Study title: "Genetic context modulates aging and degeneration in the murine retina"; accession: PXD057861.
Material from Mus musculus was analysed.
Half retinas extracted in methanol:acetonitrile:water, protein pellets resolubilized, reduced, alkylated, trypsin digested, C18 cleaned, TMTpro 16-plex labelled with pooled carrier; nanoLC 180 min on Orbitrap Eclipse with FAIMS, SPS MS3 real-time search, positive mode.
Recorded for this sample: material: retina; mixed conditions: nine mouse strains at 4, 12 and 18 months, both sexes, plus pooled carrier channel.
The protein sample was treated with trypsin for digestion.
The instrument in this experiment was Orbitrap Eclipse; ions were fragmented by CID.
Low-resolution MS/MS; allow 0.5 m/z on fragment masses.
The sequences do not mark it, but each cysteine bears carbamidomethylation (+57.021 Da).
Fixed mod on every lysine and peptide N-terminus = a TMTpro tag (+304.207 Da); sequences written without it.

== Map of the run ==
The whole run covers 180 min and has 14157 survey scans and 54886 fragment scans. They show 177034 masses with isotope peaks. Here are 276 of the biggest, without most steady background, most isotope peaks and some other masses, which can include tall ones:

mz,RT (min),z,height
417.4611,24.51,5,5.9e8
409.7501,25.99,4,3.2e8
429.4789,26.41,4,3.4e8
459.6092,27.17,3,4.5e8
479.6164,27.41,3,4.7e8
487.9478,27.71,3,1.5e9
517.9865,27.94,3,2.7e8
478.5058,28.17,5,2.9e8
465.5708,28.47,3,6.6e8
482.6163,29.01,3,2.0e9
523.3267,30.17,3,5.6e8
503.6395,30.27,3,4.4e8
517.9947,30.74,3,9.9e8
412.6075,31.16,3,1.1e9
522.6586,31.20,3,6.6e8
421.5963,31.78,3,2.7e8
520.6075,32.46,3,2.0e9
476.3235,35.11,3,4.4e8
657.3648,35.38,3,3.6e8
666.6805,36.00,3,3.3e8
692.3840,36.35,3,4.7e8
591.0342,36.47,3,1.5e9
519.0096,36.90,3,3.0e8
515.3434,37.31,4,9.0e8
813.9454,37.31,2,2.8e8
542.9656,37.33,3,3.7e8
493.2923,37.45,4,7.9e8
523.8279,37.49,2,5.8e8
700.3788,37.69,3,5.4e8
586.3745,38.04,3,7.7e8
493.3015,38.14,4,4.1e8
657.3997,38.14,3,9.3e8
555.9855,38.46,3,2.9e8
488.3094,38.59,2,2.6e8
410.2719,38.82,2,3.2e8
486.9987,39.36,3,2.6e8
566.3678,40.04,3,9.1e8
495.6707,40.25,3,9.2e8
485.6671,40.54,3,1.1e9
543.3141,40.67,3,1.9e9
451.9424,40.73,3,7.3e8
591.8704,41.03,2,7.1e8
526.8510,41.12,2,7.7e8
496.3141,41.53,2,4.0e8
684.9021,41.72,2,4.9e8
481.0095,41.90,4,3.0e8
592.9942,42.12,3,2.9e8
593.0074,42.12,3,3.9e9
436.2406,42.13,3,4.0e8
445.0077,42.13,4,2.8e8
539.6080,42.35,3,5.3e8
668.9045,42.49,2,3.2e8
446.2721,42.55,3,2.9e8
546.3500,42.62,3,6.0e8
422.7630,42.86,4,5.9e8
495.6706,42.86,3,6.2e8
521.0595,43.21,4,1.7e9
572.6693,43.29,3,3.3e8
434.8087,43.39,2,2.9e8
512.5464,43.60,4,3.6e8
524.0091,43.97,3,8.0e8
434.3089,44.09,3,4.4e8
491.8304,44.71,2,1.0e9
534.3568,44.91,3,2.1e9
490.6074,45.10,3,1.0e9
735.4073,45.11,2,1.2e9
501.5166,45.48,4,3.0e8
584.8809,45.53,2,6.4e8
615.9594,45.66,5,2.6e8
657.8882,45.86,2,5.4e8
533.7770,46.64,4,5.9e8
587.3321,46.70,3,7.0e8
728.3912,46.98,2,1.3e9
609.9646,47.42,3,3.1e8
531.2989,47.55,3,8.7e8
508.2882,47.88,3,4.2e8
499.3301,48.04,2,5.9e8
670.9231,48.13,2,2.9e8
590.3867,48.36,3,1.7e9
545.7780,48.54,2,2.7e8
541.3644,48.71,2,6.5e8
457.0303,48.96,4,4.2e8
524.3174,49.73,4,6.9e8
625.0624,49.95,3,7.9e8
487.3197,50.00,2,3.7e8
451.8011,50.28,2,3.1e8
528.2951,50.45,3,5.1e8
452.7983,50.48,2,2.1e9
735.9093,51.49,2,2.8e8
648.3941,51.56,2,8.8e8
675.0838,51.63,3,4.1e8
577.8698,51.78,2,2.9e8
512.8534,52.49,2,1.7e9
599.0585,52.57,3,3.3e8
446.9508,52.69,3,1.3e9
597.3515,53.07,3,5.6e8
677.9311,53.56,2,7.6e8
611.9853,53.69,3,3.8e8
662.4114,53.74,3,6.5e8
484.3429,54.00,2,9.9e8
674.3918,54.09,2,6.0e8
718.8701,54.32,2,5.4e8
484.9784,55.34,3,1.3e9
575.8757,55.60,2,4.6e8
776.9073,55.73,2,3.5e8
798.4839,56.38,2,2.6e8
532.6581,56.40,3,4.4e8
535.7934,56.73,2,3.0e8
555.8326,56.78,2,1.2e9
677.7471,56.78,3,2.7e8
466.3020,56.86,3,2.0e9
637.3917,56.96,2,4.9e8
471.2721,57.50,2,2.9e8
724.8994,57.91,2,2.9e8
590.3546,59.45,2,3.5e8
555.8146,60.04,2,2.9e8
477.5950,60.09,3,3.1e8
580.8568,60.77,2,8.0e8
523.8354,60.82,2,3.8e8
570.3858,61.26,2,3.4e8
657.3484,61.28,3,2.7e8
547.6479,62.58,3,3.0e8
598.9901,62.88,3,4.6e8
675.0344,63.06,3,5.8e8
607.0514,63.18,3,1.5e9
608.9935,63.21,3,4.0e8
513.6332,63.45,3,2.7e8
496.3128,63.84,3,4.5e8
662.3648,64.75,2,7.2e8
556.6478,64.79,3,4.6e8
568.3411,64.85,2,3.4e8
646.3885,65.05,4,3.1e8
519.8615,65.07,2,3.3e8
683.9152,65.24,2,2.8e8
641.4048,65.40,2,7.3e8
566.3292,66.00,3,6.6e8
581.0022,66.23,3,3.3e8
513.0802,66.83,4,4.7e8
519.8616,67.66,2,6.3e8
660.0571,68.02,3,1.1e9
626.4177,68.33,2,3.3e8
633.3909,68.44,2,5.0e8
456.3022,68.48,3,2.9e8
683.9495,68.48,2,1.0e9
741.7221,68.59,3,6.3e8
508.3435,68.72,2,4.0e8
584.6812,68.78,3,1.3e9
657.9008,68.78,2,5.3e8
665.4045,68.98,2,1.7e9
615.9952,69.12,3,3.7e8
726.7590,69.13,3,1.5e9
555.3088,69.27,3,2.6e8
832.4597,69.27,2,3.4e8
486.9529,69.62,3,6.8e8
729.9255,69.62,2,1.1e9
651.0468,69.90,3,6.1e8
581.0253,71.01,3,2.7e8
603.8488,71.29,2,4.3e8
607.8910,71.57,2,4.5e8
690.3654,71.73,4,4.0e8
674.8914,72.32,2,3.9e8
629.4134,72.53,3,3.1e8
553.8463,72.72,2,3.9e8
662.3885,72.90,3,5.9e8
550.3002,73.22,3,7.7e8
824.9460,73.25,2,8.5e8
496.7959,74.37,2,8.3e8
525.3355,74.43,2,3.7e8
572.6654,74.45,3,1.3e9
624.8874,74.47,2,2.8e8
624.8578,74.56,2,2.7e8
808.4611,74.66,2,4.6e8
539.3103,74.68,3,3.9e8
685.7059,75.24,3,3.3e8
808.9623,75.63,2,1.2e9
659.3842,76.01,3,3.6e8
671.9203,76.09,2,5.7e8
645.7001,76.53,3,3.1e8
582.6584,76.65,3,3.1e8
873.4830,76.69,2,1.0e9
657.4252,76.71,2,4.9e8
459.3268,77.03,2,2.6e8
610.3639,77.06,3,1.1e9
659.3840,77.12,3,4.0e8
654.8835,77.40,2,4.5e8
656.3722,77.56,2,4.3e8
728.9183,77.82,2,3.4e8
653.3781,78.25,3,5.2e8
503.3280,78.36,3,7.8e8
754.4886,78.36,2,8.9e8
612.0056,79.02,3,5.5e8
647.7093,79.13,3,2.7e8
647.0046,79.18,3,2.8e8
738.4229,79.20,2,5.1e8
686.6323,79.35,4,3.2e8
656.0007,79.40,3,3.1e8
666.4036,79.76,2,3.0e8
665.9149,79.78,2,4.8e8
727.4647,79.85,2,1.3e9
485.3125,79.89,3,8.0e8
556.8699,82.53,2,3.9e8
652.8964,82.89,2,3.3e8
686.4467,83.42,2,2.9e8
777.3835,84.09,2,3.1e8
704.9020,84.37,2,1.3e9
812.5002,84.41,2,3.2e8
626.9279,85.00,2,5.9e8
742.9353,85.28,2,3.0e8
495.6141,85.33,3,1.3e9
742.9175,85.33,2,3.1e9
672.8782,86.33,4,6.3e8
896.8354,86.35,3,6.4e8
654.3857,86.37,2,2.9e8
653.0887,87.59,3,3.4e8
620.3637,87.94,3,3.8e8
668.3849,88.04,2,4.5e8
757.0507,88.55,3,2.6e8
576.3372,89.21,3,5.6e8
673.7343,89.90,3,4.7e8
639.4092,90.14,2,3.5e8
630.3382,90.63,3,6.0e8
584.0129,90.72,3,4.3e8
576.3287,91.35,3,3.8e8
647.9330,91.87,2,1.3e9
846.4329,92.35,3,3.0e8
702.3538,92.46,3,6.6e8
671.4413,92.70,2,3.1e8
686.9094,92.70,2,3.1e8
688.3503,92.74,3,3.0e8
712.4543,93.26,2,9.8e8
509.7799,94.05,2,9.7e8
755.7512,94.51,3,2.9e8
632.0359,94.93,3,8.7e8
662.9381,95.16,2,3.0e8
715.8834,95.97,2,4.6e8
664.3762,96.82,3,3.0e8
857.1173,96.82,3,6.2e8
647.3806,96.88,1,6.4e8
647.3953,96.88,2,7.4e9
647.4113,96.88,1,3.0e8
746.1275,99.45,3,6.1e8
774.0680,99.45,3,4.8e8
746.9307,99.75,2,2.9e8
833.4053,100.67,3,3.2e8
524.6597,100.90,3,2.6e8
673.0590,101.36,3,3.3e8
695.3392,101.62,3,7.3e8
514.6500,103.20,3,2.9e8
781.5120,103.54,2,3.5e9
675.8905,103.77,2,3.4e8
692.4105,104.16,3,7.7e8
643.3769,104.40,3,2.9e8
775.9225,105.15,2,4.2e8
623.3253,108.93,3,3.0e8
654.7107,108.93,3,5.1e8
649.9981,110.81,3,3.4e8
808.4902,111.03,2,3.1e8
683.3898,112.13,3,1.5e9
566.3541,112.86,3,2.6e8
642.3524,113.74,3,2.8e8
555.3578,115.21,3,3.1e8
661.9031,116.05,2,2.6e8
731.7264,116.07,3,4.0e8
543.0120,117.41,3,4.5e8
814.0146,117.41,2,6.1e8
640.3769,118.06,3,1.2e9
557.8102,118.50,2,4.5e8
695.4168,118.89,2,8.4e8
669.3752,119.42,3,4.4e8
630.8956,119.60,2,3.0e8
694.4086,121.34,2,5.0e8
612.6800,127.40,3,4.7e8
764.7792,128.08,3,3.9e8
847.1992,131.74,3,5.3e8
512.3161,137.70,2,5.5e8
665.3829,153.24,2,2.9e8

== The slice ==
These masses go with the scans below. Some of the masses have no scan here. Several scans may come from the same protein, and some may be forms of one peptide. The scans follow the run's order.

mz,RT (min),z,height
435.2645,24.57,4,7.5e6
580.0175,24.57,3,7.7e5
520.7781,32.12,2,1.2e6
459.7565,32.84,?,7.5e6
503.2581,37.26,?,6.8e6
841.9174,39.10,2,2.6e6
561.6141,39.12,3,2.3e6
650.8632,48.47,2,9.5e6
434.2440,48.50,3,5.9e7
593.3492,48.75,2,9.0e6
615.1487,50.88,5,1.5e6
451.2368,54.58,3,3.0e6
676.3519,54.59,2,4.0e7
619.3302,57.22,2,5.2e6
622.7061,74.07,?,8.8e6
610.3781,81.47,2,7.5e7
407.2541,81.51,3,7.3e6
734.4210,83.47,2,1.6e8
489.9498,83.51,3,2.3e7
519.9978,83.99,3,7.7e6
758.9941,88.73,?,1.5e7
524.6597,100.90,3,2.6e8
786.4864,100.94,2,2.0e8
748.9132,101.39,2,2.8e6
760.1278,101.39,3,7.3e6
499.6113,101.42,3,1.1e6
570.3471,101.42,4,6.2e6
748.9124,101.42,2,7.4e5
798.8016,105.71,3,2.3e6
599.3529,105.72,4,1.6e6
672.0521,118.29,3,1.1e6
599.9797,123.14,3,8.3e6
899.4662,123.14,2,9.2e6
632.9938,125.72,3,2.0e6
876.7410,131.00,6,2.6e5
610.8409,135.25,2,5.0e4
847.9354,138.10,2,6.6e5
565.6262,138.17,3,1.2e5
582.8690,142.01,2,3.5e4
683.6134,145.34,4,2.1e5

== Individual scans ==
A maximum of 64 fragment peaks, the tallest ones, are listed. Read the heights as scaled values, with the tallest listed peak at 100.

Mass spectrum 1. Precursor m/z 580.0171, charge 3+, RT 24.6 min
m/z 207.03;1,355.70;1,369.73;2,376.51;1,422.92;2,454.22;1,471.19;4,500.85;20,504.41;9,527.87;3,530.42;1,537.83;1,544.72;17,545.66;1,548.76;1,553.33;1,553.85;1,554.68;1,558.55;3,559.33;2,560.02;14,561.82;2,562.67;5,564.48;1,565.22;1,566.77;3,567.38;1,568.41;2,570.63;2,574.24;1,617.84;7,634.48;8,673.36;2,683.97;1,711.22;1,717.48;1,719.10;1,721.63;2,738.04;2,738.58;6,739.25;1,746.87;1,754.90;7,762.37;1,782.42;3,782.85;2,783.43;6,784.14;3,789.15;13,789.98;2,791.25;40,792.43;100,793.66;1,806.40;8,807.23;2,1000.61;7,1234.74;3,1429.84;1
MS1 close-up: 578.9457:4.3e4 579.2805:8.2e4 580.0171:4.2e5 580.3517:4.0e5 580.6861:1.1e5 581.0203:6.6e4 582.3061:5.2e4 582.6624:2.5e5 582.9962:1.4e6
Annotated peaks:
m/z 369.73: b(4)++
m/z 471.19: y(4)
m/z 500.85: y(6)++
m/z 504.41: b(2)
m/z 617.84: y(8)++
m/z 634.48: b(6)++
m/z 738.04: b(8)-H2O++
m/z 782.42: b(9)++
m/z 1000.61: y(6)
m/z 1234.74: y(8)
Likeliest peptide: AQPHPKPQAR
Certainty: 0.98
From: Zinc finger protein 512 (Znf512, Q69Z99)

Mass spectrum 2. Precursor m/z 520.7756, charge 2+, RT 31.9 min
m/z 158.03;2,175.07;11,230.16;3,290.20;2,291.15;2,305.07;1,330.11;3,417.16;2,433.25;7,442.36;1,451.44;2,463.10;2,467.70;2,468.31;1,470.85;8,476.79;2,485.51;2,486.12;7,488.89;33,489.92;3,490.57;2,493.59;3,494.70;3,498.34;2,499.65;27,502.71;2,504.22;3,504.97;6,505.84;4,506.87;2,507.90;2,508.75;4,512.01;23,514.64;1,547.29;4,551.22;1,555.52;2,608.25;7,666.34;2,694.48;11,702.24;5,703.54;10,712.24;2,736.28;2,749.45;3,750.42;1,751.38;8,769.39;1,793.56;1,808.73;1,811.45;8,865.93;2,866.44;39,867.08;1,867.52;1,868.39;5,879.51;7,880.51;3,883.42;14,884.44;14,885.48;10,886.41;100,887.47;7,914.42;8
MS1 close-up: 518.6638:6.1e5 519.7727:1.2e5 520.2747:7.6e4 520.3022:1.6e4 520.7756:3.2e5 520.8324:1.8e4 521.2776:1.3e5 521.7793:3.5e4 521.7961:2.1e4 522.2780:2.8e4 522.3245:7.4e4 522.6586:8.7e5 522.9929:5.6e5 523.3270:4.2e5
Annotated peaks:
m/z 175.07: y(1)
m/z 330.11: y(3)-NH3
m/z 433.25: b(1)
m/z 512.01: precursor-H2O++
m/z 547.29: b(3)
m/z 608.25: y(6)
m/z 694.48: b(4)
m/z 751.38: b(5)
m/z 866.44: b(6)
Likeliest peptide: QGGFGDR
Certainty: 0.98
From: Far upstream element-binding protein 2 (Khsrp, Q3U0V1)

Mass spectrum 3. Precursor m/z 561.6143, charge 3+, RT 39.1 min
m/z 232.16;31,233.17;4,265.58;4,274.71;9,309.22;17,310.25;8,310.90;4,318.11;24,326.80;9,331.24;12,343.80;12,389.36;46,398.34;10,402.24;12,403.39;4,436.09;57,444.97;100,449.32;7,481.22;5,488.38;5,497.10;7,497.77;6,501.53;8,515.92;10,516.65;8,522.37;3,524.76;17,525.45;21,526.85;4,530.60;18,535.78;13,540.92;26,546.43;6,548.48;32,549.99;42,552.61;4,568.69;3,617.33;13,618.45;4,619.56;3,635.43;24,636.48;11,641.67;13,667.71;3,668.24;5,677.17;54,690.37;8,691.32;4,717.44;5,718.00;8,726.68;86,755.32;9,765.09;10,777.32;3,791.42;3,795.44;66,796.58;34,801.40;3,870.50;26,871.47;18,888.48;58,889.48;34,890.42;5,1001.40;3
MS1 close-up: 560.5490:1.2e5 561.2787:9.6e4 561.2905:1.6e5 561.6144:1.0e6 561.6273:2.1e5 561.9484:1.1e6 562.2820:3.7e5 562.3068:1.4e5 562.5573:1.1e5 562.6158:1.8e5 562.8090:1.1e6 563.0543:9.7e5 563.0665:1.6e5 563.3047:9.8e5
Annotated peaks:
m/z 232.16: y(2)
m/z 274.71: b(3)++
m/z 331.24: y(3)
m/z 398.34: b(5)++
m/z 402.24: y(4)
m/z 403.39: y(4) 13C
m/z 444.97: y(8)++
m/z 449.32: b(2)
m/z 488.38: b(7)-H2O++
m/z 515.92: y(9)-H2O++
m/z 524.76: y(9)++
m/z 548.48: b(3)
m/z 635.43: b(4)
m/z 636.48: b(4) 13C
m/z 641.67: b(9)++
m/z 677.17: b(10)++
m/z 690.37: y(6)
m/z 691.32: y(6) 13C
m/z 717.44: b(11)-H2O++
m/z 726.68: b(11)++
m/z 755.32: b(12)++
m/z 791.42: y(7)
m/z 795.44: b(5)
m/z 796.58: b(5) 13C
m/z 870.50: y(8)-H2O
m/z 871.47: y(8)-H2O 13C
m/z 888.48: y(8)
m/z 889.48: y(8) 13C
Likeliest peptide: GSVSCPTCQAVGR
Certainty: 0.99
From: Zinc finger protein 512 (Znf512, Q69Z99)

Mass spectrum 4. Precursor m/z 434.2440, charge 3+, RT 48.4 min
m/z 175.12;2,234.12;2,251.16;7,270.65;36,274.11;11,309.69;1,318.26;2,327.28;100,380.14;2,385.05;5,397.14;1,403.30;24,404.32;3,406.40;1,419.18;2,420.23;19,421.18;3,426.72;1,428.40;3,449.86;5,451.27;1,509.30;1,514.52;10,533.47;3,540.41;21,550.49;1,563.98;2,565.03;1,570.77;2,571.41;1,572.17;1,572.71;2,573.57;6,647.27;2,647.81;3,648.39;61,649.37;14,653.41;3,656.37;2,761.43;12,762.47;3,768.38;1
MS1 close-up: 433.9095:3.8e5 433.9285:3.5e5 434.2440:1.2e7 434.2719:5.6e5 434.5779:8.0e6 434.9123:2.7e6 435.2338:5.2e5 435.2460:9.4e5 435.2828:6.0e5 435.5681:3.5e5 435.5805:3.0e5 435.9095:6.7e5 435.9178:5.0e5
Annotated peaks:
m/z 270.65: y(4)++
m/z 274.11: y(2)
m/z 318.26: y(5)-H2O++
m/z 327.28: y(5)++
m/z 403.30: y(3)
m/z 404.32: y(3) 13C
m/z 420.23: b(1)
m/z 421.18: b(1) 13C
m/z 428.40: precursor-H2O+++
m/z 449.86: b(5)++
m/z 514.52: b(6)++
m/z 533.47: b(2)
m/z 540.41: y(4)
m/z 648.39: b(3)
m/z 649.37: b(3) 13C
m/z 653.41: y(5)
m/z 761.43: b(4)
m/z 762.47: b(4) 13C
Likeliest peptide: DIDIHEVR
Certainty: 0.99
From: Heterogeneous nuclear ribonucleoprotein U (Hnrnpu, Q8VEK3)

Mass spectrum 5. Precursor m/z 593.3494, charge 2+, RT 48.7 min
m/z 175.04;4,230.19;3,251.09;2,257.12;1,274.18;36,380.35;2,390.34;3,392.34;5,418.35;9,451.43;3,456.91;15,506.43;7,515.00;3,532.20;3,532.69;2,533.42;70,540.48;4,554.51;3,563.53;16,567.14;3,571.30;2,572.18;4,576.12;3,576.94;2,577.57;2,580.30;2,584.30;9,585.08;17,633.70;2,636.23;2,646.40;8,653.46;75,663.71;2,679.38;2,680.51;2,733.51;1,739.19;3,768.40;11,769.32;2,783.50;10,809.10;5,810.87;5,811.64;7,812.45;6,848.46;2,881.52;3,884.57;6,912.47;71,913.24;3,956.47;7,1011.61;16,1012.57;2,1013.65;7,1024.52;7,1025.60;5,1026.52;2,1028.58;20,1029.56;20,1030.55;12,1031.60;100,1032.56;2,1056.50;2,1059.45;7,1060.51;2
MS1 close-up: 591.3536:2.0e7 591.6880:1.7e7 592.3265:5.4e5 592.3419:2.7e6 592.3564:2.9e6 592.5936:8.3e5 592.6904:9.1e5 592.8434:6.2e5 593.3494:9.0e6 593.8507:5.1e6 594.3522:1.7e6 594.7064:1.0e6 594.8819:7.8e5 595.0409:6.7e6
Compared with scan 4, this peptide measures about 115.03 Da lighter. Shared peaks include scan 4's y(2) and y(5). Moved by the same mass, divided by the ion's charge: that scan's b(2) to 418.35 (b(1) here), b(3) to 533.42 (b(2) here), b(4) to 646.40 (b(3) here), b(6)++ to 456.91 (b(5)++ here).
Annotated peaks:
m/z 175.04: y(1)
m/z 274.18: y(2)
m/z 390.34: a(1)
m/z 418.35: b(1)
m/z 456.91: b(5)++
m/z 533.42: b(2)
m/z 584.30: precursor-H2O++
m/z 646.40: b(3)
m/z 653.46: y(5)
m/z 768.40: y(6)
m/z 769.32: y(6) 13C
m/z 783.50: b(4)
m/z 884.57: a(5)
m/z 912.47: b(5)
m/z 1011.61: b(6)
m/z 1012.57: b(6) 13C
Likeliest peptide: IDIHEVR
Certainty: 0.98
From: Heterogeneous nuclear ribonucleoprotein U (Hnrnpu, Q8VEK3)

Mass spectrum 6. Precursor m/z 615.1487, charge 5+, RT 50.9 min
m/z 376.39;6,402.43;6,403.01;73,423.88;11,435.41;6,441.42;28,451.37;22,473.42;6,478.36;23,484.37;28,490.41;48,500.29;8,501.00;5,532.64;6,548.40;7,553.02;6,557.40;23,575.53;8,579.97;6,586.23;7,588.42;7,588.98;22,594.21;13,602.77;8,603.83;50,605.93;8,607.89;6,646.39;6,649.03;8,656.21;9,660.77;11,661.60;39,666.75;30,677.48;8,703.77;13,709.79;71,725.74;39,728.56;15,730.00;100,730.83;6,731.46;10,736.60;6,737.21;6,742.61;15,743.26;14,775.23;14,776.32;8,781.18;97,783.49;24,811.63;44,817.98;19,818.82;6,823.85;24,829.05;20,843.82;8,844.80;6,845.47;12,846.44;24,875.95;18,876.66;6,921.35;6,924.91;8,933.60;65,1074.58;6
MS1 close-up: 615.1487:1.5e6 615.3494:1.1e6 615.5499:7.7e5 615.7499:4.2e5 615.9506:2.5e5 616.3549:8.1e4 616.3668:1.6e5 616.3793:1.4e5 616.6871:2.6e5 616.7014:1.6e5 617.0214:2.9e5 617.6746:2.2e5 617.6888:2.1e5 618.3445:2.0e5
Annotated peaks:
m/z 376.39: b(1)
m/z 451.37: y(1)
m/z 490.41: b(2)
m/z 588.42: y(2)
m/z 661.60: y(6)++
m/z 709.79: y(10)+++
m/z 731.46: b(4)
m/z 781.18: y(12)+++
m/z 783.49: y(8)++
m/z 811.63: b(9)++
m/z 829.05: b(14)+++
m/z 846.44: b(5)
m/z 875.95: b(10)++
m/z 933.60: b(11)++
m/z 1074.58: b(7)
Likeliest peptide: ANIQDVEKDEDGKEHK
Certainty: 0.99
From: High mobility group nucleosome-binding domain-containing protein 5 (Hmgn5, Q9JL35)

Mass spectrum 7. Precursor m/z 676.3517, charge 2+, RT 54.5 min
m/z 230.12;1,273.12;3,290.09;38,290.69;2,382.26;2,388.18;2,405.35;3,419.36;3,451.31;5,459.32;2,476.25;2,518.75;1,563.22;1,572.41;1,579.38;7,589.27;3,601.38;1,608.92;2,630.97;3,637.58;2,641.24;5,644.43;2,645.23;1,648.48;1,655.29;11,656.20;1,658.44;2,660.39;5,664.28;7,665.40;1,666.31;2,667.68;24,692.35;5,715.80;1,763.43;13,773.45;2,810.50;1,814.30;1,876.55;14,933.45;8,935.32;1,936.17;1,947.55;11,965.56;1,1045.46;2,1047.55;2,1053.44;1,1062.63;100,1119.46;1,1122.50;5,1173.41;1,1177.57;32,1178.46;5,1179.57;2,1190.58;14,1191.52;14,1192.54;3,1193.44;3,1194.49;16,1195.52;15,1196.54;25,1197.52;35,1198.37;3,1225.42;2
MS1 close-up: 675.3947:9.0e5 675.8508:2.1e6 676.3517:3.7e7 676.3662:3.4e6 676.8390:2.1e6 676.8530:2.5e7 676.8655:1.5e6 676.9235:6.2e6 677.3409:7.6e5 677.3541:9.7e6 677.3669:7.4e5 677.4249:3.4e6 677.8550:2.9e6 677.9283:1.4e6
Annotated peaks:
m/z 273.12: y(2)-NH3
m/z 290.09: y(2)
m/z 405.35: y(3)
m/z 419.36: b(1)
m/z 476.25: y(4)
m/z 579.38: b(2)
m/z 589.27: y(5)
m/z 660.39: y(6)
m/z 664.28: a(3)
m/z 667.68: precursor-H2O++
m/z 692.35: b(3)
m/z 763.43: b(4)
m/z 876.55: b(5)
m/z 933.45: y(8)
m/z 947.55: b(6)
m/z 1062.63: b(7)
m/z 1177.57: b(8)
m/z 1178.46: b(8) 13C
Likeliest peptide: NCLALADDR
Certainty: 0.99
From: Core histone macro-H2A.1 (Macroh2a1, Q9QZQ8)

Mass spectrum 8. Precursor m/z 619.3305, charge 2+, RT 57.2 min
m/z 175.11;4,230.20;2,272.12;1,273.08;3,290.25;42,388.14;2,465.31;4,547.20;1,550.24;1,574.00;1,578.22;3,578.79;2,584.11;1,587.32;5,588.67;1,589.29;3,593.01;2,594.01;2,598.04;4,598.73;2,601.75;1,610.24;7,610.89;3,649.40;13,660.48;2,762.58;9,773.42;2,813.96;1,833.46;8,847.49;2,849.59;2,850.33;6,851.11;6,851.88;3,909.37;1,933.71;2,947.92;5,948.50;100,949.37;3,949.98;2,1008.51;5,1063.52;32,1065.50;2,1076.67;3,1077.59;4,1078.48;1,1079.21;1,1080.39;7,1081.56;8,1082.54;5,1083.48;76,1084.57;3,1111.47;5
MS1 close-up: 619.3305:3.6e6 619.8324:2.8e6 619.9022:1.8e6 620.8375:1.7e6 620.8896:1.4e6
Compared with scan 7, the neutral mass is about 114.04 Da lighter. Recurring here: that scan's y(2) and y(5). Moved by the same mass: scan 7's b(2) to 465.31 (b(1) here), b(3) to 578.22 (b(2) here), b(4) to 649.40 (b(3) here), b(5) to 762.58 (b(4) here), b(6) to 833.46 (b(5) here).
Annotated peaks:
m/z 175.11: y(1)
m/z 273.08: y(2)-NH3
m/z 290.25: y(2)
m/z 465.31: b(1)
m/z 578.22: b(2)
m/z 589.29: y(5)
m/z 610.24: precursor-H2O++
m/z 649.40: b(3)
m/z 762.58: b(4)
m/z 773.42: y(7)
m/z 833.46: b(5)
m/z 948.50: b(6)
m/z 949.37: b(6) 13C
m/z 1063.52: b(7)
Likeliest peptide: CLALADDR
Certainty: 0.99
From: Core histone macro-H2A.1 (Macroh2a1, Q9QZQ8)

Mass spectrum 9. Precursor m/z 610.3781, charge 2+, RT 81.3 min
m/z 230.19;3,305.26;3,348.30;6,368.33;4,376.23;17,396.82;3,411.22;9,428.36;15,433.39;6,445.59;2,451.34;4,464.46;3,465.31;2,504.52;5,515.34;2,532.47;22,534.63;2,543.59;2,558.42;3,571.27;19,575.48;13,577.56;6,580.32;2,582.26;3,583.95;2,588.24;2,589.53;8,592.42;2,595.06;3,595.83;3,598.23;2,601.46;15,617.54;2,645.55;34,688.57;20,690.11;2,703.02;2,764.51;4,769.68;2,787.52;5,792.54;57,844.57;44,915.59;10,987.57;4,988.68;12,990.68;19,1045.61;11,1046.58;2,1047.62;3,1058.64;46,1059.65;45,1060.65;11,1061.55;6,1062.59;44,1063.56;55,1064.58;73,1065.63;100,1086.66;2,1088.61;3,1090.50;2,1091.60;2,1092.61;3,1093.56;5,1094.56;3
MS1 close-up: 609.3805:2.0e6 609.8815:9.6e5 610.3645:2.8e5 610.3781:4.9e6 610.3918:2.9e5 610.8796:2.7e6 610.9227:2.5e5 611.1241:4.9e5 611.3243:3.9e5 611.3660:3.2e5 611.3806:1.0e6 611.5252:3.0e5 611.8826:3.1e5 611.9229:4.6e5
Annotated peaks:
m/z 348.30: a(1)
m/z 376.23: b(1)
m/z 411.22: y(4)-NH3
m/z 428.36: y(4)
m/z 433.39: b(2)
m/z 504.52: a(3)
m/z 532.47: b(3)
m/z 558.42: y(5)-NH3
m/z 575.48: y(5)
m/z 601.46: precursor-H2O++
m/z 645.55: b(4)
m/z 688.57: y(6)
m/z 787.52: y(7)
m/z 792.54: b(5)
m/z 844.57: y(8)
m/z 988.68: b(7)
m/z 1045.61: b(8)
m/z 1046.58: b(8) 13C
Likeliest peptide: AGVIFPVGR
Certainty: 0.99
From: Core histone macro-H2A.1 (Macroh2a1, Q9QZQ8) (or a close relative)

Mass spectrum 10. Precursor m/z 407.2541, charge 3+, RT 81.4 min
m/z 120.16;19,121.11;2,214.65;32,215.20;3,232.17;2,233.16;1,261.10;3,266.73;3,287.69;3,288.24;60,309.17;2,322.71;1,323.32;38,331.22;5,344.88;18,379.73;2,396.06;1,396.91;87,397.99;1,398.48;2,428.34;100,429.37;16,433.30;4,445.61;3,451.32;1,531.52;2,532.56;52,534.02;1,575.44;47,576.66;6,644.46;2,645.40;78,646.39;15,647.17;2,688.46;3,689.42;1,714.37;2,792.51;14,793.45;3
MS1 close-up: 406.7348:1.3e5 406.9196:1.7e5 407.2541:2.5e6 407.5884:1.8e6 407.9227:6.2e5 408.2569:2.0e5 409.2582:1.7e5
Same neutral mass as scan 9, in a different charge state and at about the same time. Shared peaks include scan 9's b(2), b(3), b(4), b(5), y(4), y(5) and y(6).
Annotated peaks:
m/z 120.16: imm F
m/z 214.65: y(4)++
m/z 232.17: y(2)
m/z 266.73: b(3)++
m/z 288.24: y(5)++
m/z 323.32: b(4)++
m/z 331.22: y(3)
m/z 344.88: y(6)++
m/z 396.91: b(5)++
m/z 428.34: y(4)
m/z 429.37: y(4) 13C
m/z 433.30: b(2)
m/z 445.61: b(6)++
m/z 532.56: b(3)
m/z 575.44: y(5)
m/z 645.40: b(4)
m/z 646.39: b(4) 13C
m/z 688.46: y(6)
m/z 689.42: y(6) 13C
m/z 792.51: b(5)
m/z 793.45: b(5) 13C
Likeliest peptide: AGVIFPVGR
Certainty: 0.99
From: Core histone macro-H2A.1 (Macroh2a1, Q9QZQ8) (or a close relative)

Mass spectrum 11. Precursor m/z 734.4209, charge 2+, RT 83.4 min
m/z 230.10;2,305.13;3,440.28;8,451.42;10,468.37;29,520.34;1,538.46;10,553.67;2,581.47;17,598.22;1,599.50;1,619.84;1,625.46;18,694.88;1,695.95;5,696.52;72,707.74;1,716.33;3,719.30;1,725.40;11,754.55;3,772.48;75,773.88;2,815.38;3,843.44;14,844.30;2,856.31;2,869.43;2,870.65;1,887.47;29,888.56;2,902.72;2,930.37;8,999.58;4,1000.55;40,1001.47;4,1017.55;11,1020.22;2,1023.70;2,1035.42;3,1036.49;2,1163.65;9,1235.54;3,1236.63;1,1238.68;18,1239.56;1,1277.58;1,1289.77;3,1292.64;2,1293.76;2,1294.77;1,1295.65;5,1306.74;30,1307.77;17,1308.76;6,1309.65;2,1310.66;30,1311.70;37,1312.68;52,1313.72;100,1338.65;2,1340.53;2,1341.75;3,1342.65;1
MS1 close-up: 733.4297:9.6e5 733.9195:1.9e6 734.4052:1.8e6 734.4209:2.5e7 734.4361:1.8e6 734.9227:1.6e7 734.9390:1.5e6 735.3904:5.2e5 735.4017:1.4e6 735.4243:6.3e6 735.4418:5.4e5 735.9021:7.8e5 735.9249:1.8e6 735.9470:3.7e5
Annotated peaks:
m/z 440.28: a(1)
m/z 451.42: y(1)
m/z 468.37: b(1)
m/z 538.46: y(2)
m/z 581.47: b(2)
m/z 625.46: y(3)
m/z 696.52: b(3)
m/z 725.40: precursor-H2O++
m/z 754.55: y(4)-H2O
m/z 772.48: y(4)
m/z 815.38: a(4)
m/z 843.44: b(4)
m/z 844.30: b(4) 13C
m/z 869.43: y(5)-H2O
m/z 887.47: y(5)
m/z 888.56: y(5) 13C
m/z 930.37: b(5)
m/z 999.58: b(6)-H2O
m/z 1000.55: y(6)
m/z 1001.47: y(6) 13C
m/z 1017.55: b(6)
Likeliest peptide: YLDFSSK
Certainty: 0.99
From: Peripherin-2 (Prph2, P15499)

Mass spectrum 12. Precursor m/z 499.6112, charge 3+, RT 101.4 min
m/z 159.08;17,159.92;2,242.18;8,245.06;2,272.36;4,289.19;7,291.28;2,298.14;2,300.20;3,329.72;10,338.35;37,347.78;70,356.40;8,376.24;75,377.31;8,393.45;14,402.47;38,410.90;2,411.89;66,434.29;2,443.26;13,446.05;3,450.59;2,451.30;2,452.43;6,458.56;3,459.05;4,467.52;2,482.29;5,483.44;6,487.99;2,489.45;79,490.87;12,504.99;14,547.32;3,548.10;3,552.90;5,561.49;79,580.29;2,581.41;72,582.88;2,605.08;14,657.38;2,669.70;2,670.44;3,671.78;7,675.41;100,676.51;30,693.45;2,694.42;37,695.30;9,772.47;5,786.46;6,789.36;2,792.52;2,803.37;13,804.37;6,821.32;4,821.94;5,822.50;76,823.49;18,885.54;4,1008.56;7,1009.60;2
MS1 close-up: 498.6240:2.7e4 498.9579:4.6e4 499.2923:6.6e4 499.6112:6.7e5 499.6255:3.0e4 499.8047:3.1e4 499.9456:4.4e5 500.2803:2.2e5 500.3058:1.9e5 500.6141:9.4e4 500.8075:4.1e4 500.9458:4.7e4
Annotated peaks:
m/z 159.08: imm W
m/z 289.19: y(2)
m/z 338.35: y(5)++
m/z 347.78: b(3)++
m/z 376.24: y(3)
m/z 377.31: y(3) 13C
m/z 393.45: y(6)-H2O++
m/z 402.47: y(6)++
m/z 411.89: b(4)++
m/z 452.43: b(1)
m/z 489.45: y(4)
m/z 504.99: b(5)++
m/z 561.49: b(6)++
m/z 581.41: b(2)
m/z 605.08: b(7)++
m/z 675.41: y(5)
m/z 676.51: y(5) 13C
m/z 694.42: b(3)
m/z 695.30: b(3) 13C
m/z 786.46: y(6)-NH3
m/z 803.37: y(6)
m/z 804.37: y(6) 13C
m/z 822.50: b(4)
m/z 823.49: b(4) 13C
m/z 1008.56: b(5)
m/z 1009.60: b(5) 13C
Likeliest peptide: FEIQWISNR
Certainty: 0.99
From: Peripherin-2 (Prph2, P15499)

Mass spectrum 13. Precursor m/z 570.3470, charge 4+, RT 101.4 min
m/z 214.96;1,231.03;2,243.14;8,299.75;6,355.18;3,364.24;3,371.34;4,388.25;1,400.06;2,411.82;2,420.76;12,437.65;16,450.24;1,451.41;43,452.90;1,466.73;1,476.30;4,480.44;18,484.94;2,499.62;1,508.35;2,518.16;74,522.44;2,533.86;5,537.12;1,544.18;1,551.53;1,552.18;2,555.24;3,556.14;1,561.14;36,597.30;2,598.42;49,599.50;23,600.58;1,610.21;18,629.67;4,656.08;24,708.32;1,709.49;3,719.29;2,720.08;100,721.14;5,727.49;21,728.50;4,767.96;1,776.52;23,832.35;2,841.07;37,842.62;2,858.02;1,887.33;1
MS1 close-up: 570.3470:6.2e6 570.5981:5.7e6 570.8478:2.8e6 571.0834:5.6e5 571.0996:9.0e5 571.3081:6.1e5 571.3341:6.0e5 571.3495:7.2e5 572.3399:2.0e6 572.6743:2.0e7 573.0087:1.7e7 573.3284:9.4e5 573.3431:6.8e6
Annotated peaks:
m/z 299.75: y(2)++
m/z 364.24: y(3)++
m/z 420.76: y(4)++
m/z 451.41: y(1)
m/z 484.94: y(5)++
m/z 533.86: b(4)++
m/z 598.42: y(2)
m/z 656.08: b(6)++
m/z 720.08: b(7)++
m/z 727.49: y(3)
m/z 728.50: y(3) 13C
m/z 776.52: b(8)++
m/z 841.07: b(9)++
Likeliest peptide: KTIDMLQIEFK
Certainty: 0.99
From: Peripherin-2 (Prph2, P15499)

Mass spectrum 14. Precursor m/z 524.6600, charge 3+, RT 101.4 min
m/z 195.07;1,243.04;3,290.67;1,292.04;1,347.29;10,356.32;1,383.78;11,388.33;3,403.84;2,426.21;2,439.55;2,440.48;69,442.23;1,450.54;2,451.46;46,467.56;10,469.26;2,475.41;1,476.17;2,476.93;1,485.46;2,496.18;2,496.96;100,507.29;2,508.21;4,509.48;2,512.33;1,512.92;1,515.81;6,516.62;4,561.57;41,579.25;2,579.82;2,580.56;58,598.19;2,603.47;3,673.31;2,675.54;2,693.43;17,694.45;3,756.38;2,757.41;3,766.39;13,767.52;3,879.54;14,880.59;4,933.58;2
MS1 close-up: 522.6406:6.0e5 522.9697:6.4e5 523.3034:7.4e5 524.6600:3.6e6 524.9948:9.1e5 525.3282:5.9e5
Annotated peaks:
m/z 347.29: y(3)++
m/z 383.78: b(4)++
m/z 440.48: b(5)++
m/z 451.46: y(1)
m/z 496.96: b(6)++
m/z 561.57: b(7)++
m/z 580.56: y(2)
m/z 603.47: b(3)
m/z 675.54: y(3)-H2O
m/z 693.43: y(3)
m/z 694.45: y(3) 13C
m/z 766.39: b(4)
m/z 767.52: b(4) 13C
m/z 879.54: b(5)
m/z 880.59: b(5) 13C
Likeliest peptide: GLQYLLEK
Certainty: 0.90
From: Beta-crystallin B2 (Crybb2, P62696)

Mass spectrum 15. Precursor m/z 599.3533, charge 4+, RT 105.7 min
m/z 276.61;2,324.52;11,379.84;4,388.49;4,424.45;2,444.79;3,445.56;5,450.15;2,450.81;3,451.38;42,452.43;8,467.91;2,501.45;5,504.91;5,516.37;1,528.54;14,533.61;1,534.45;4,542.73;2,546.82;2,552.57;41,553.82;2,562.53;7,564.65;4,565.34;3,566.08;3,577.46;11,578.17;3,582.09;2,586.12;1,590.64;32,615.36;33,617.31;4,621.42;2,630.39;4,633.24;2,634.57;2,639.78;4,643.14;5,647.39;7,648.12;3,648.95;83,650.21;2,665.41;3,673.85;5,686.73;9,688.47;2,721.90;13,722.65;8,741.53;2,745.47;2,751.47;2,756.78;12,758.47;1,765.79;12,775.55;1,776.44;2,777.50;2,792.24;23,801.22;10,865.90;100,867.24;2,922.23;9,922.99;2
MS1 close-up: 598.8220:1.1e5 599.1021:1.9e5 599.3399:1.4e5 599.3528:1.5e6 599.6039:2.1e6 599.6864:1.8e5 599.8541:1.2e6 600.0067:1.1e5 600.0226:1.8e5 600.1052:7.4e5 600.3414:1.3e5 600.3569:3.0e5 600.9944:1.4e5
Annotated peaks:
m/z 451.38: y(1)
m/z 452.43: y(1) 13C
m/z 552.57: y(2)
m/z 686.73: b(9)++
m/z 721.90: b(10)++
m/z 756.78: b(11)-H2O++
m/z 765.79: b(11)++
m/z 792.24: b(12)-H2O++
m/z 801.22: b(12)++
m/z 865.90: b(13)++ or y(5)
m/z 922.23: b(14)++
Likeliest peptide: IAVYHLQELASAELTK
Certainty: 0.99
From: Zinc finger protein 512 (Znf512, Q69Z99)

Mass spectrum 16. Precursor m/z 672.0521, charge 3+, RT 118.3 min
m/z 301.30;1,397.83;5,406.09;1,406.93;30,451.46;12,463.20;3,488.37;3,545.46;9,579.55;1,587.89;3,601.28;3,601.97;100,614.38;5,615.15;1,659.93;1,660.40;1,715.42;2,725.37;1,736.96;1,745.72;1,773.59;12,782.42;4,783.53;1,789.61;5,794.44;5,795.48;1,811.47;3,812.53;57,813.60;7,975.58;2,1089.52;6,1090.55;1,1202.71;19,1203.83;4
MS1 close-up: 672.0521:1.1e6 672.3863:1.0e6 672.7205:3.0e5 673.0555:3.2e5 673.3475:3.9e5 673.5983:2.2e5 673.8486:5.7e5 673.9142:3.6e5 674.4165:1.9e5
Annotated peaks:
m/z 406.93: y(4)++
m/z 451.46: y(1)
m/z 488.37: b(5)++
m/z 545.46: b(6)++
m/z 601.97: b(7)++
m/z 614.38: y(2)
m/z 715.42: y(3)
m/z 773.59: b(10)-H2O++
m/z 782.42: b(10)++
m/z 789.61: b(4)
m/z 794.44: y(4)-H2O
m/z 795.48: y(4)-H2O 13C
m/z 812.53: y(4)
m/z 813.60: y(4) 13C
m/z 975.58: b(5)
m/z 1089.52: b(6)
m/z 1090.55: b(6) 13C
m/z 1202.71: b(7)
m/z 1203.83: b(7) 13C
Likeliest peptide: WQGLWNIPTYK
Certainty: 0.99
From: Phosphatidylserine synthase 2 (Ptdss2, Q9Z1X2)

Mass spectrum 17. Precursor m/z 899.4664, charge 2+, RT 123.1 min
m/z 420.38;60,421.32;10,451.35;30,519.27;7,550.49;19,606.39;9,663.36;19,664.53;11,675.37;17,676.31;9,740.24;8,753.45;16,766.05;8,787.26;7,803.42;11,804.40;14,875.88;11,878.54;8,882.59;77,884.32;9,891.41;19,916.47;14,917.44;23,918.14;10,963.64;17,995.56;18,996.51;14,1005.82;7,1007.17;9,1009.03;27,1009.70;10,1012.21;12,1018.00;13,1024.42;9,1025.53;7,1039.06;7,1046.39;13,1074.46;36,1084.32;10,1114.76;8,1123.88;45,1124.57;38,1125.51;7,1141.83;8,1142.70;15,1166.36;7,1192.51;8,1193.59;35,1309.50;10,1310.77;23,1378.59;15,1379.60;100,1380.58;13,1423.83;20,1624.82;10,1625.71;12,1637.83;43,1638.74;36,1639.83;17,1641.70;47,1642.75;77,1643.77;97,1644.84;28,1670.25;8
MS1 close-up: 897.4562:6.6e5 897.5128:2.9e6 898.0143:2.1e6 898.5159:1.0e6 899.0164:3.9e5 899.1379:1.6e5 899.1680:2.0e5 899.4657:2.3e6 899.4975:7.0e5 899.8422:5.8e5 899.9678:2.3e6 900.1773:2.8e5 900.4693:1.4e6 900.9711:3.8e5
Against scan 12, the neutral mass is about 301.11 Da heavier. Shared peaks include scan 12's y(5) and y(6). Shifted by that mass: scan 12's b(1) to 753.45 (b(3) here), b(2) to 882.59 (b(4) here), b(3) to 995.56 (b(5) here), b(4) to 1123.88 (b(6) here).
Annotated peaks:
m/z 420.38: b(1)
m/z 421.32: b(1) 13C
m/z 606.39: b(2)
m/z 675.37: y(5)
m/z 676.31: y(5) 13C
m/z 753.45: b(3)
m/z 803.42: y(6)
m/z 882.59: b(4)
m/z 891.41: precursor-NH3++
m/z 916.47: y(7)
m/z 995.56: b(5)
m/z 996.51: b(5) 13C
m/z 1123.88: b(6)
m/z 1192.51: y(9)
m/z 1378.59: y(10)
Likeliest peptide: DWFEIQWISNR
Certainty: 0.99
From: Peripherin-2 (Prph2, P15499)

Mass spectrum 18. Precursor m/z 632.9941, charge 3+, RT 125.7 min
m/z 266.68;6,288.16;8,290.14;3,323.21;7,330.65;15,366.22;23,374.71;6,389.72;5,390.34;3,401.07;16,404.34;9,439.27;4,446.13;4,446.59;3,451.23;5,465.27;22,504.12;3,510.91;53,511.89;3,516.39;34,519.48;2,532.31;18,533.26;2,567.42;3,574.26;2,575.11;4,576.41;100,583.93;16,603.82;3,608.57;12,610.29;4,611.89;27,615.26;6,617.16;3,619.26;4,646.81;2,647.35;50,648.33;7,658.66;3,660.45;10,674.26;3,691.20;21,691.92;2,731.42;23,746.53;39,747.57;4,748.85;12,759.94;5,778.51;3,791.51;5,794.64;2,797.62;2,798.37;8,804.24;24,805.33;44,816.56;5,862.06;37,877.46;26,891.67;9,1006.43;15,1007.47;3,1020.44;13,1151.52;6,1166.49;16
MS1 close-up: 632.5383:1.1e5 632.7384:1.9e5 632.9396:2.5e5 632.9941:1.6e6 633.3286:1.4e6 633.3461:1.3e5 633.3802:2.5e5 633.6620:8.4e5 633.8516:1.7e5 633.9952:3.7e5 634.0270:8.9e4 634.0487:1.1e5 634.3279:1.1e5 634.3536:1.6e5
Annotated peaks:
m/z 288.16: y(2)
m/z 330.65: b(3)++
m/z 366.22: b(4)++
m/z 401.07: y(3)
m/z 404.34: b(1)
m/z 439.27: y(7)++
m/z 510.91: b(6)++
m/z 516.39: y(4)
m/z 532.31: b(2)
m/z 533.26: b(2) 13C
m/z 576.41: b(7)++
m/z 583.93: y(9)++
m/z 619.26: y(10)++
m/z 647.35: y(5)
m/z 648.33: y(5) 13C
m/z 660.45: b(3)
m/z 691.20: b(9)++
m/z 731.42: b(4)
m/z 746.53: y(6)
m/z 748.85: b(10)++
m/z 805.33: b(11)++
m/z 862.06: b(12)++
m/z 877.46: y(7)
m/z 891.67: b(5)
m/z 1006.43: y(8)
m/z 1007.47: y(8) 13C
m/z 1020.44: b(6)
m/z 1151.52: b(7)
m/z 1166.49: y(9)
Likeliest peptide: VQQACEMVMDILR
Certainty: 0.99
From: Far upstream element-binding protein 2 (Khsrp, Q3U0V1)

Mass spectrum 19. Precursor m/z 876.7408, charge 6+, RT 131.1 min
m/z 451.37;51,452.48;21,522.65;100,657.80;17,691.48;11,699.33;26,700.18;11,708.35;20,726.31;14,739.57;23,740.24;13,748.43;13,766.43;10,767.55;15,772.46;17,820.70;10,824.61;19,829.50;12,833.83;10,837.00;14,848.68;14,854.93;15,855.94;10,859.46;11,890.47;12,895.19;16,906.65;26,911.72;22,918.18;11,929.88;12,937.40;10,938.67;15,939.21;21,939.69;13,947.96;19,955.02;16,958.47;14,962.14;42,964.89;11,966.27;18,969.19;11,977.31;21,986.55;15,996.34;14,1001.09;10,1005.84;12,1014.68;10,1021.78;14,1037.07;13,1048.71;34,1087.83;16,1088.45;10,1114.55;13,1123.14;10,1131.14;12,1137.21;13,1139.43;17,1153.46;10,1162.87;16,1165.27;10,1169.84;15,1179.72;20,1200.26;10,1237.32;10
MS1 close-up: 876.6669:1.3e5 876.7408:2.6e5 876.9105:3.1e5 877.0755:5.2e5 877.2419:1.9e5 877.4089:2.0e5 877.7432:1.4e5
Annotated peaks:
m/z 451.37: y(1)
m/z 452.48: y(1) 13C
m/z 522.65: y(2)
m/z 772.46: y(4)
m/z 1014.68: y(6)
m/z 1048.71: b(12)++
m/z 1179.72: b(14)++
Likeliest peptide: TCNCETEDYGEKFDENDVITCFANFETDEVELSYAK
Certainty: 0.60
Alternative assignments: something else 0.40
From: Heterogeneous nuclear ribonucleoprotein U (Hnrnpu, Q8VEK3), if the peptide is right

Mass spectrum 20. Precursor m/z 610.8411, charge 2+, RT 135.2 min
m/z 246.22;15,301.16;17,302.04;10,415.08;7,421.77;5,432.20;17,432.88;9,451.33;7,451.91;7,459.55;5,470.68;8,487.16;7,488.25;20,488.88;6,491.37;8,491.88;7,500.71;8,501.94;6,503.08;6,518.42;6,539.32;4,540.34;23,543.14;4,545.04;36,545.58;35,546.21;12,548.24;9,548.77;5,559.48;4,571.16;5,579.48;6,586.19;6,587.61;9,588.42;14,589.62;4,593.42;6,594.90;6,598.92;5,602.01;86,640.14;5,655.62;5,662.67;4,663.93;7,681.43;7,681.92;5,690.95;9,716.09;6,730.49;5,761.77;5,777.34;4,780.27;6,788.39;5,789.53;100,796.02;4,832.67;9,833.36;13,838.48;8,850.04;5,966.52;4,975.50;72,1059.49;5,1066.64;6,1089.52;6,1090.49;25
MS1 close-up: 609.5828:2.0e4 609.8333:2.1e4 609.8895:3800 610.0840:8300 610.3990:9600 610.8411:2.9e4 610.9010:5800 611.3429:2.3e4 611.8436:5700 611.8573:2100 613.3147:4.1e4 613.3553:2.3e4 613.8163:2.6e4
Against scan 16, this peptide measures about 793.47 Da lighter. Recurring here: that scan's b(4), b(5) and b(6).
Annotated peaks:
m/z 246.22: y(2)
m/z 432.20: y(3)
m/z 491.37: b(1)
m/z 545.04: y(4)
m/z 602.01: precursor-H2O++
m/z 730.49: y(6)
m/z 789.53: b(4)
m/z 975.50: b(5)
m/z 1089.52: b(6)
Likeliest peptide: WQGLWNI
Certainty: 0.99
From: Phosphatidylserine synthase 2 (Ptdss2, Q9Z1X2)

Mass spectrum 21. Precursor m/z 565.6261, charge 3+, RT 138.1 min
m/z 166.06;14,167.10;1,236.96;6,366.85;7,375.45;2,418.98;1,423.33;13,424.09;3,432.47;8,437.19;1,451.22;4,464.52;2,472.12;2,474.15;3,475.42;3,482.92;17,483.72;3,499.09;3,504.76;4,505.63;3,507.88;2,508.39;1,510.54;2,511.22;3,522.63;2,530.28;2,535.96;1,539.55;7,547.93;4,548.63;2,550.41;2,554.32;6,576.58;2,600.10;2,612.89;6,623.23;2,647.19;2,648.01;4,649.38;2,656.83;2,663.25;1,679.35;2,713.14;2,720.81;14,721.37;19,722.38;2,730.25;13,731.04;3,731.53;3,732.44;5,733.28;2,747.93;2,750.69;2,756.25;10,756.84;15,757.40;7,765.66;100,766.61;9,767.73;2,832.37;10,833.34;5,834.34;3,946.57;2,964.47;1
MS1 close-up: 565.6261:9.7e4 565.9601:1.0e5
Annotated peaks:
m/z 166.06: y(1)
m/z 236.96: y(2)
m/z 423.33: b(6)-H2O++
m/z 432.47: b(6)++
m/z 482.92: b(7)++
m/z 612.89: b(9)++
m/z 720.81: b(11)-H2O++
m/z 730.25: b(11)++
m/z 732.44: b(5)-H2O
m/z 733.28: b(5)-H2O 13C
m/z 756.25: b(12)-H2O++
m/z 765.66: b(12)++
m/z 832.37: y(7)
m/z 833.34: y(7) 13C
m/z 946.57: b(7)-H2O
Likeliest peptide: LSASSLTMESFAF
Certainty: 0.90
From: Heterogeneous nuclear ribonucleoprotein U (Hnrnpu, Q8VEK3)

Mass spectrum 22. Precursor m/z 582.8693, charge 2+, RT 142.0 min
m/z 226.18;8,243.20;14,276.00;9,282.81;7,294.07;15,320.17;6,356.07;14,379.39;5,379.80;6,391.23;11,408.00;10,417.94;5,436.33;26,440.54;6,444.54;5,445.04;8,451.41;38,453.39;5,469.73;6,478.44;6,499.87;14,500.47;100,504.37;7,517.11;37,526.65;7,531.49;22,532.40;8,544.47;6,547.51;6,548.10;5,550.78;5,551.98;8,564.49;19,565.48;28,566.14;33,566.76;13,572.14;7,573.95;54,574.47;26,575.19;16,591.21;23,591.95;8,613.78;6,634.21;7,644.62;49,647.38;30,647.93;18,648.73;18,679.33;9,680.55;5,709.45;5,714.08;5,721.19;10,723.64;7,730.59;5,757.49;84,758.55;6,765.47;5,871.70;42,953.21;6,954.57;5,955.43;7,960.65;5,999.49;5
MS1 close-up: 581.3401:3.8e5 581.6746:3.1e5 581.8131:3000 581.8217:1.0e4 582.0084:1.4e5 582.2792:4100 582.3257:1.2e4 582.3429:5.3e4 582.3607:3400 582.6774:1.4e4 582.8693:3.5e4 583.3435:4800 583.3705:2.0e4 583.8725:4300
Annotated peaks:
m/z 294.07: y(2)
m/z 391.23: y(3)-NH3
m/z 504.37: y(4)-NH3
m/z 531.49: b(2)
m/z 532.40: b(2) 13C
m/z 573.95: precursor-H2O++
m/z 644.62: b(3)
m/z 730.59: y(6)-NH3
m/z 757.49: b(4)
m/z 758.55: b(4) 13C
m/z 871.70: b(5)
Likeliest peptide: LLLLNQF
Certainty: 0.99
From: Alpha-mannosidase 2C1 (Man2c1, Q91W89)

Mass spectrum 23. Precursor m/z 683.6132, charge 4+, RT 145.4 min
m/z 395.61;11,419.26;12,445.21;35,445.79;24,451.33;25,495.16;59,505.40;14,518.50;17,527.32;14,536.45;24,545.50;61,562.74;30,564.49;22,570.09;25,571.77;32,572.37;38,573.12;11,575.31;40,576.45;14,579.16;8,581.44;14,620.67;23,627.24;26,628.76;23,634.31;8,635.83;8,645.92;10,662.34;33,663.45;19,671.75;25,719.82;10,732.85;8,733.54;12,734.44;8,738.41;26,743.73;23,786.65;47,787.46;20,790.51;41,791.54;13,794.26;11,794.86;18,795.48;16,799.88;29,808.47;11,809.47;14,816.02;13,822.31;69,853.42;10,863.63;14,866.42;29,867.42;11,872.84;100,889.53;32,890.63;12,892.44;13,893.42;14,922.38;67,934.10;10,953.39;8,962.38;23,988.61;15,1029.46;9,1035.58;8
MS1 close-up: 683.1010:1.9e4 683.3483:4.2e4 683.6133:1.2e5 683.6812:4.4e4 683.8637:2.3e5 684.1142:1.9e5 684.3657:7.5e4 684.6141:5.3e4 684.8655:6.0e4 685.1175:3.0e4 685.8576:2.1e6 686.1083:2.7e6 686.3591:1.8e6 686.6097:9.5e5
Annotated peaks:
m/z 419.26: y(3)
m/z 505.40: b(2)
m/z 572.37: y(10)++
m/z 575.31: y(5)
m/z 576.45: y(5) 13C
m/z 628.76: y(11)++
m/z 662.34: y(6)
m/z 663.45: y(6) 13C
m/z 738.41: b(12)++
m/z 786.65: y(14)++
m/z 790.51: b(5)
m/z 791.54: b(5) 13C
m/z 794.86: b(13)++
m/z 809.47: y(7)
m/z 822.31: y(15)++
m/z 866.42: y(8)
m/z 867.42: y(8) 13C
m/z 872.84: y(16)++
m/z 889.53: b(6)
m/z 890.63: b(6) 13C
m/z 922.38: y(17)++
m/z 988.61: b(7)
m/z 1029.46: y(9)
m/z 1035.58: b(17)++
Likeliest peptide: TVDIGVVTAEDALNYGFSGVMLR
Certainty: 0.99
From: NADH dehydrogenase [ubiquinone] iron-sulfur protein 2, mitochondrial (Ndufs2, Q91WD5)

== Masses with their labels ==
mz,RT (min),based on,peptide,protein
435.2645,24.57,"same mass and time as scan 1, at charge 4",AQPHPKPQAR,Znf512
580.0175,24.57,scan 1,AQPHPKPQAR,Znf512
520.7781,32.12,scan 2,QGGFGDR,Khsrp
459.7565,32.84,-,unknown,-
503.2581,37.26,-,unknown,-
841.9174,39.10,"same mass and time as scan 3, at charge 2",GSVSCPTCQAVGR,Znf512
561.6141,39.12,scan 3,GSVSCPTCQAVGR,Znf512
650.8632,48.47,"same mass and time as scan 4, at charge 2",DIDIHEVR,Hnrnpu
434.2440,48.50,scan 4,DIDIHEVR,Hnrnpu
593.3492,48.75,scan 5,IDIHEVR,Hnrnpu
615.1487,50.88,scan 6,ANIQDVEKDEDGKEHK,Hmgn5
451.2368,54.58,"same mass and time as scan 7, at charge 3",NCLALADDR,Macroh2a1
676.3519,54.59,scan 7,NCLALADDR,Macroh2a1
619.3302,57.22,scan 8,CLALADDR,Macroh2a1
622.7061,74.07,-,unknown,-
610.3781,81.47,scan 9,AGVIFPVGR,Macroh2a1 (or a close relative)
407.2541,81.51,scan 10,AGVIFPVGR,Macroh2a1 (or a close relative)
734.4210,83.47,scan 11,YLDFSSK,Prph2
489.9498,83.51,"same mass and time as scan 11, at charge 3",YLDFSSK,Prph2
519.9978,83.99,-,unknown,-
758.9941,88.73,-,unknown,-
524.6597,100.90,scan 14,GLQYLLEK,Crybb2
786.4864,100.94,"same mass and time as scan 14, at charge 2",GLQYLLEK,Crybb2
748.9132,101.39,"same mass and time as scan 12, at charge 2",FEIQWISNR,Prph2
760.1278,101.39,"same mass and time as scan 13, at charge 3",KTIDMLQIEFK,Prph2
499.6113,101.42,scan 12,FEIQWISNR,Prph2
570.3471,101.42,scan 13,KTIDMLQIEFK,Prph2
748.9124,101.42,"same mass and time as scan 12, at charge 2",FEIQWISNR,Prph2
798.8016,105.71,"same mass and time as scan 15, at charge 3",IAVYHLQELASAELTK,Znf512
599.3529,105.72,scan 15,IAVYHLQELASAELTK,Znf512
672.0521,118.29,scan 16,WQGLWNIPTYK,Ptdss2
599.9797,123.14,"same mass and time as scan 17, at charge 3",DWFEIQWISNR,Prph2
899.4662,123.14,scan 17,DWFEIQWISNR,Prph2
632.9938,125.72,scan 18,VQQACEMVMDILR,Khsrp
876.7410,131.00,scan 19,TCNCETEDYGEKFDENDVITCFANFETDEVELSYAK (uncertain),"Hnrnpu, if the peptide is right"
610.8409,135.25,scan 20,WQGLWNI,Ptdss2
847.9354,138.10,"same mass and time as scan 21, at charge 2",LSASSLTMESFAF,Hnrnpu
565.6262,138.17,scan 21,LSASSLTMESFAF,Hnrnpu
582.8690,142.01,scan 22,LLLLNQF,Man2c1
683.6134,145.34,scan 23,TVDIGVVTAEDALNYGFSGVMLR,Ndufs2

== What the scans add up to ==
- Scans 1, 3 and 15: 3 peptides of Zinc finger protein 512 (Znf512, Q69Z99). These scans cover residues 135-144, 170-182 and 347-362 of its 562 residues.
- Scans 2 and 18: 2 peptides of Far upstream element-binding protein 2 (Khsrp, Q3U0V1). These scans cover residues 293-305 and 309-315 of its 748 residues.
- Scans 4, 5 and 21: 3 peptides of Heterogeneous nuclear ribonucleoprotein U (Hnrnpu, Q8VEK3). These scans cover residues 282-294 and 329-336 of its 800 residues. Scan 19 may belong here too.
- Scans 7, 8, 9 and 10: 3 peptides of Core histone macro-H2A.1 (Macroh2a1, Q9QZQ8). These scans cover residues 19-27 and 293-301 of its 369 residues. 1 of the peptides could also come from a close relative.
- Scans 11, 12, 13 and 17: 4 peptides of Peripherin-2 (Prph2, P15499). These scans cover residues 154-164 and 173-190 of its 346 residues.
- Scans 16 and 20: 2 peptides of Phosphatidylserine synthase 2 (Ptdss2, Q9Z1X2). These scans cover residues 253-263 of its 473 residues.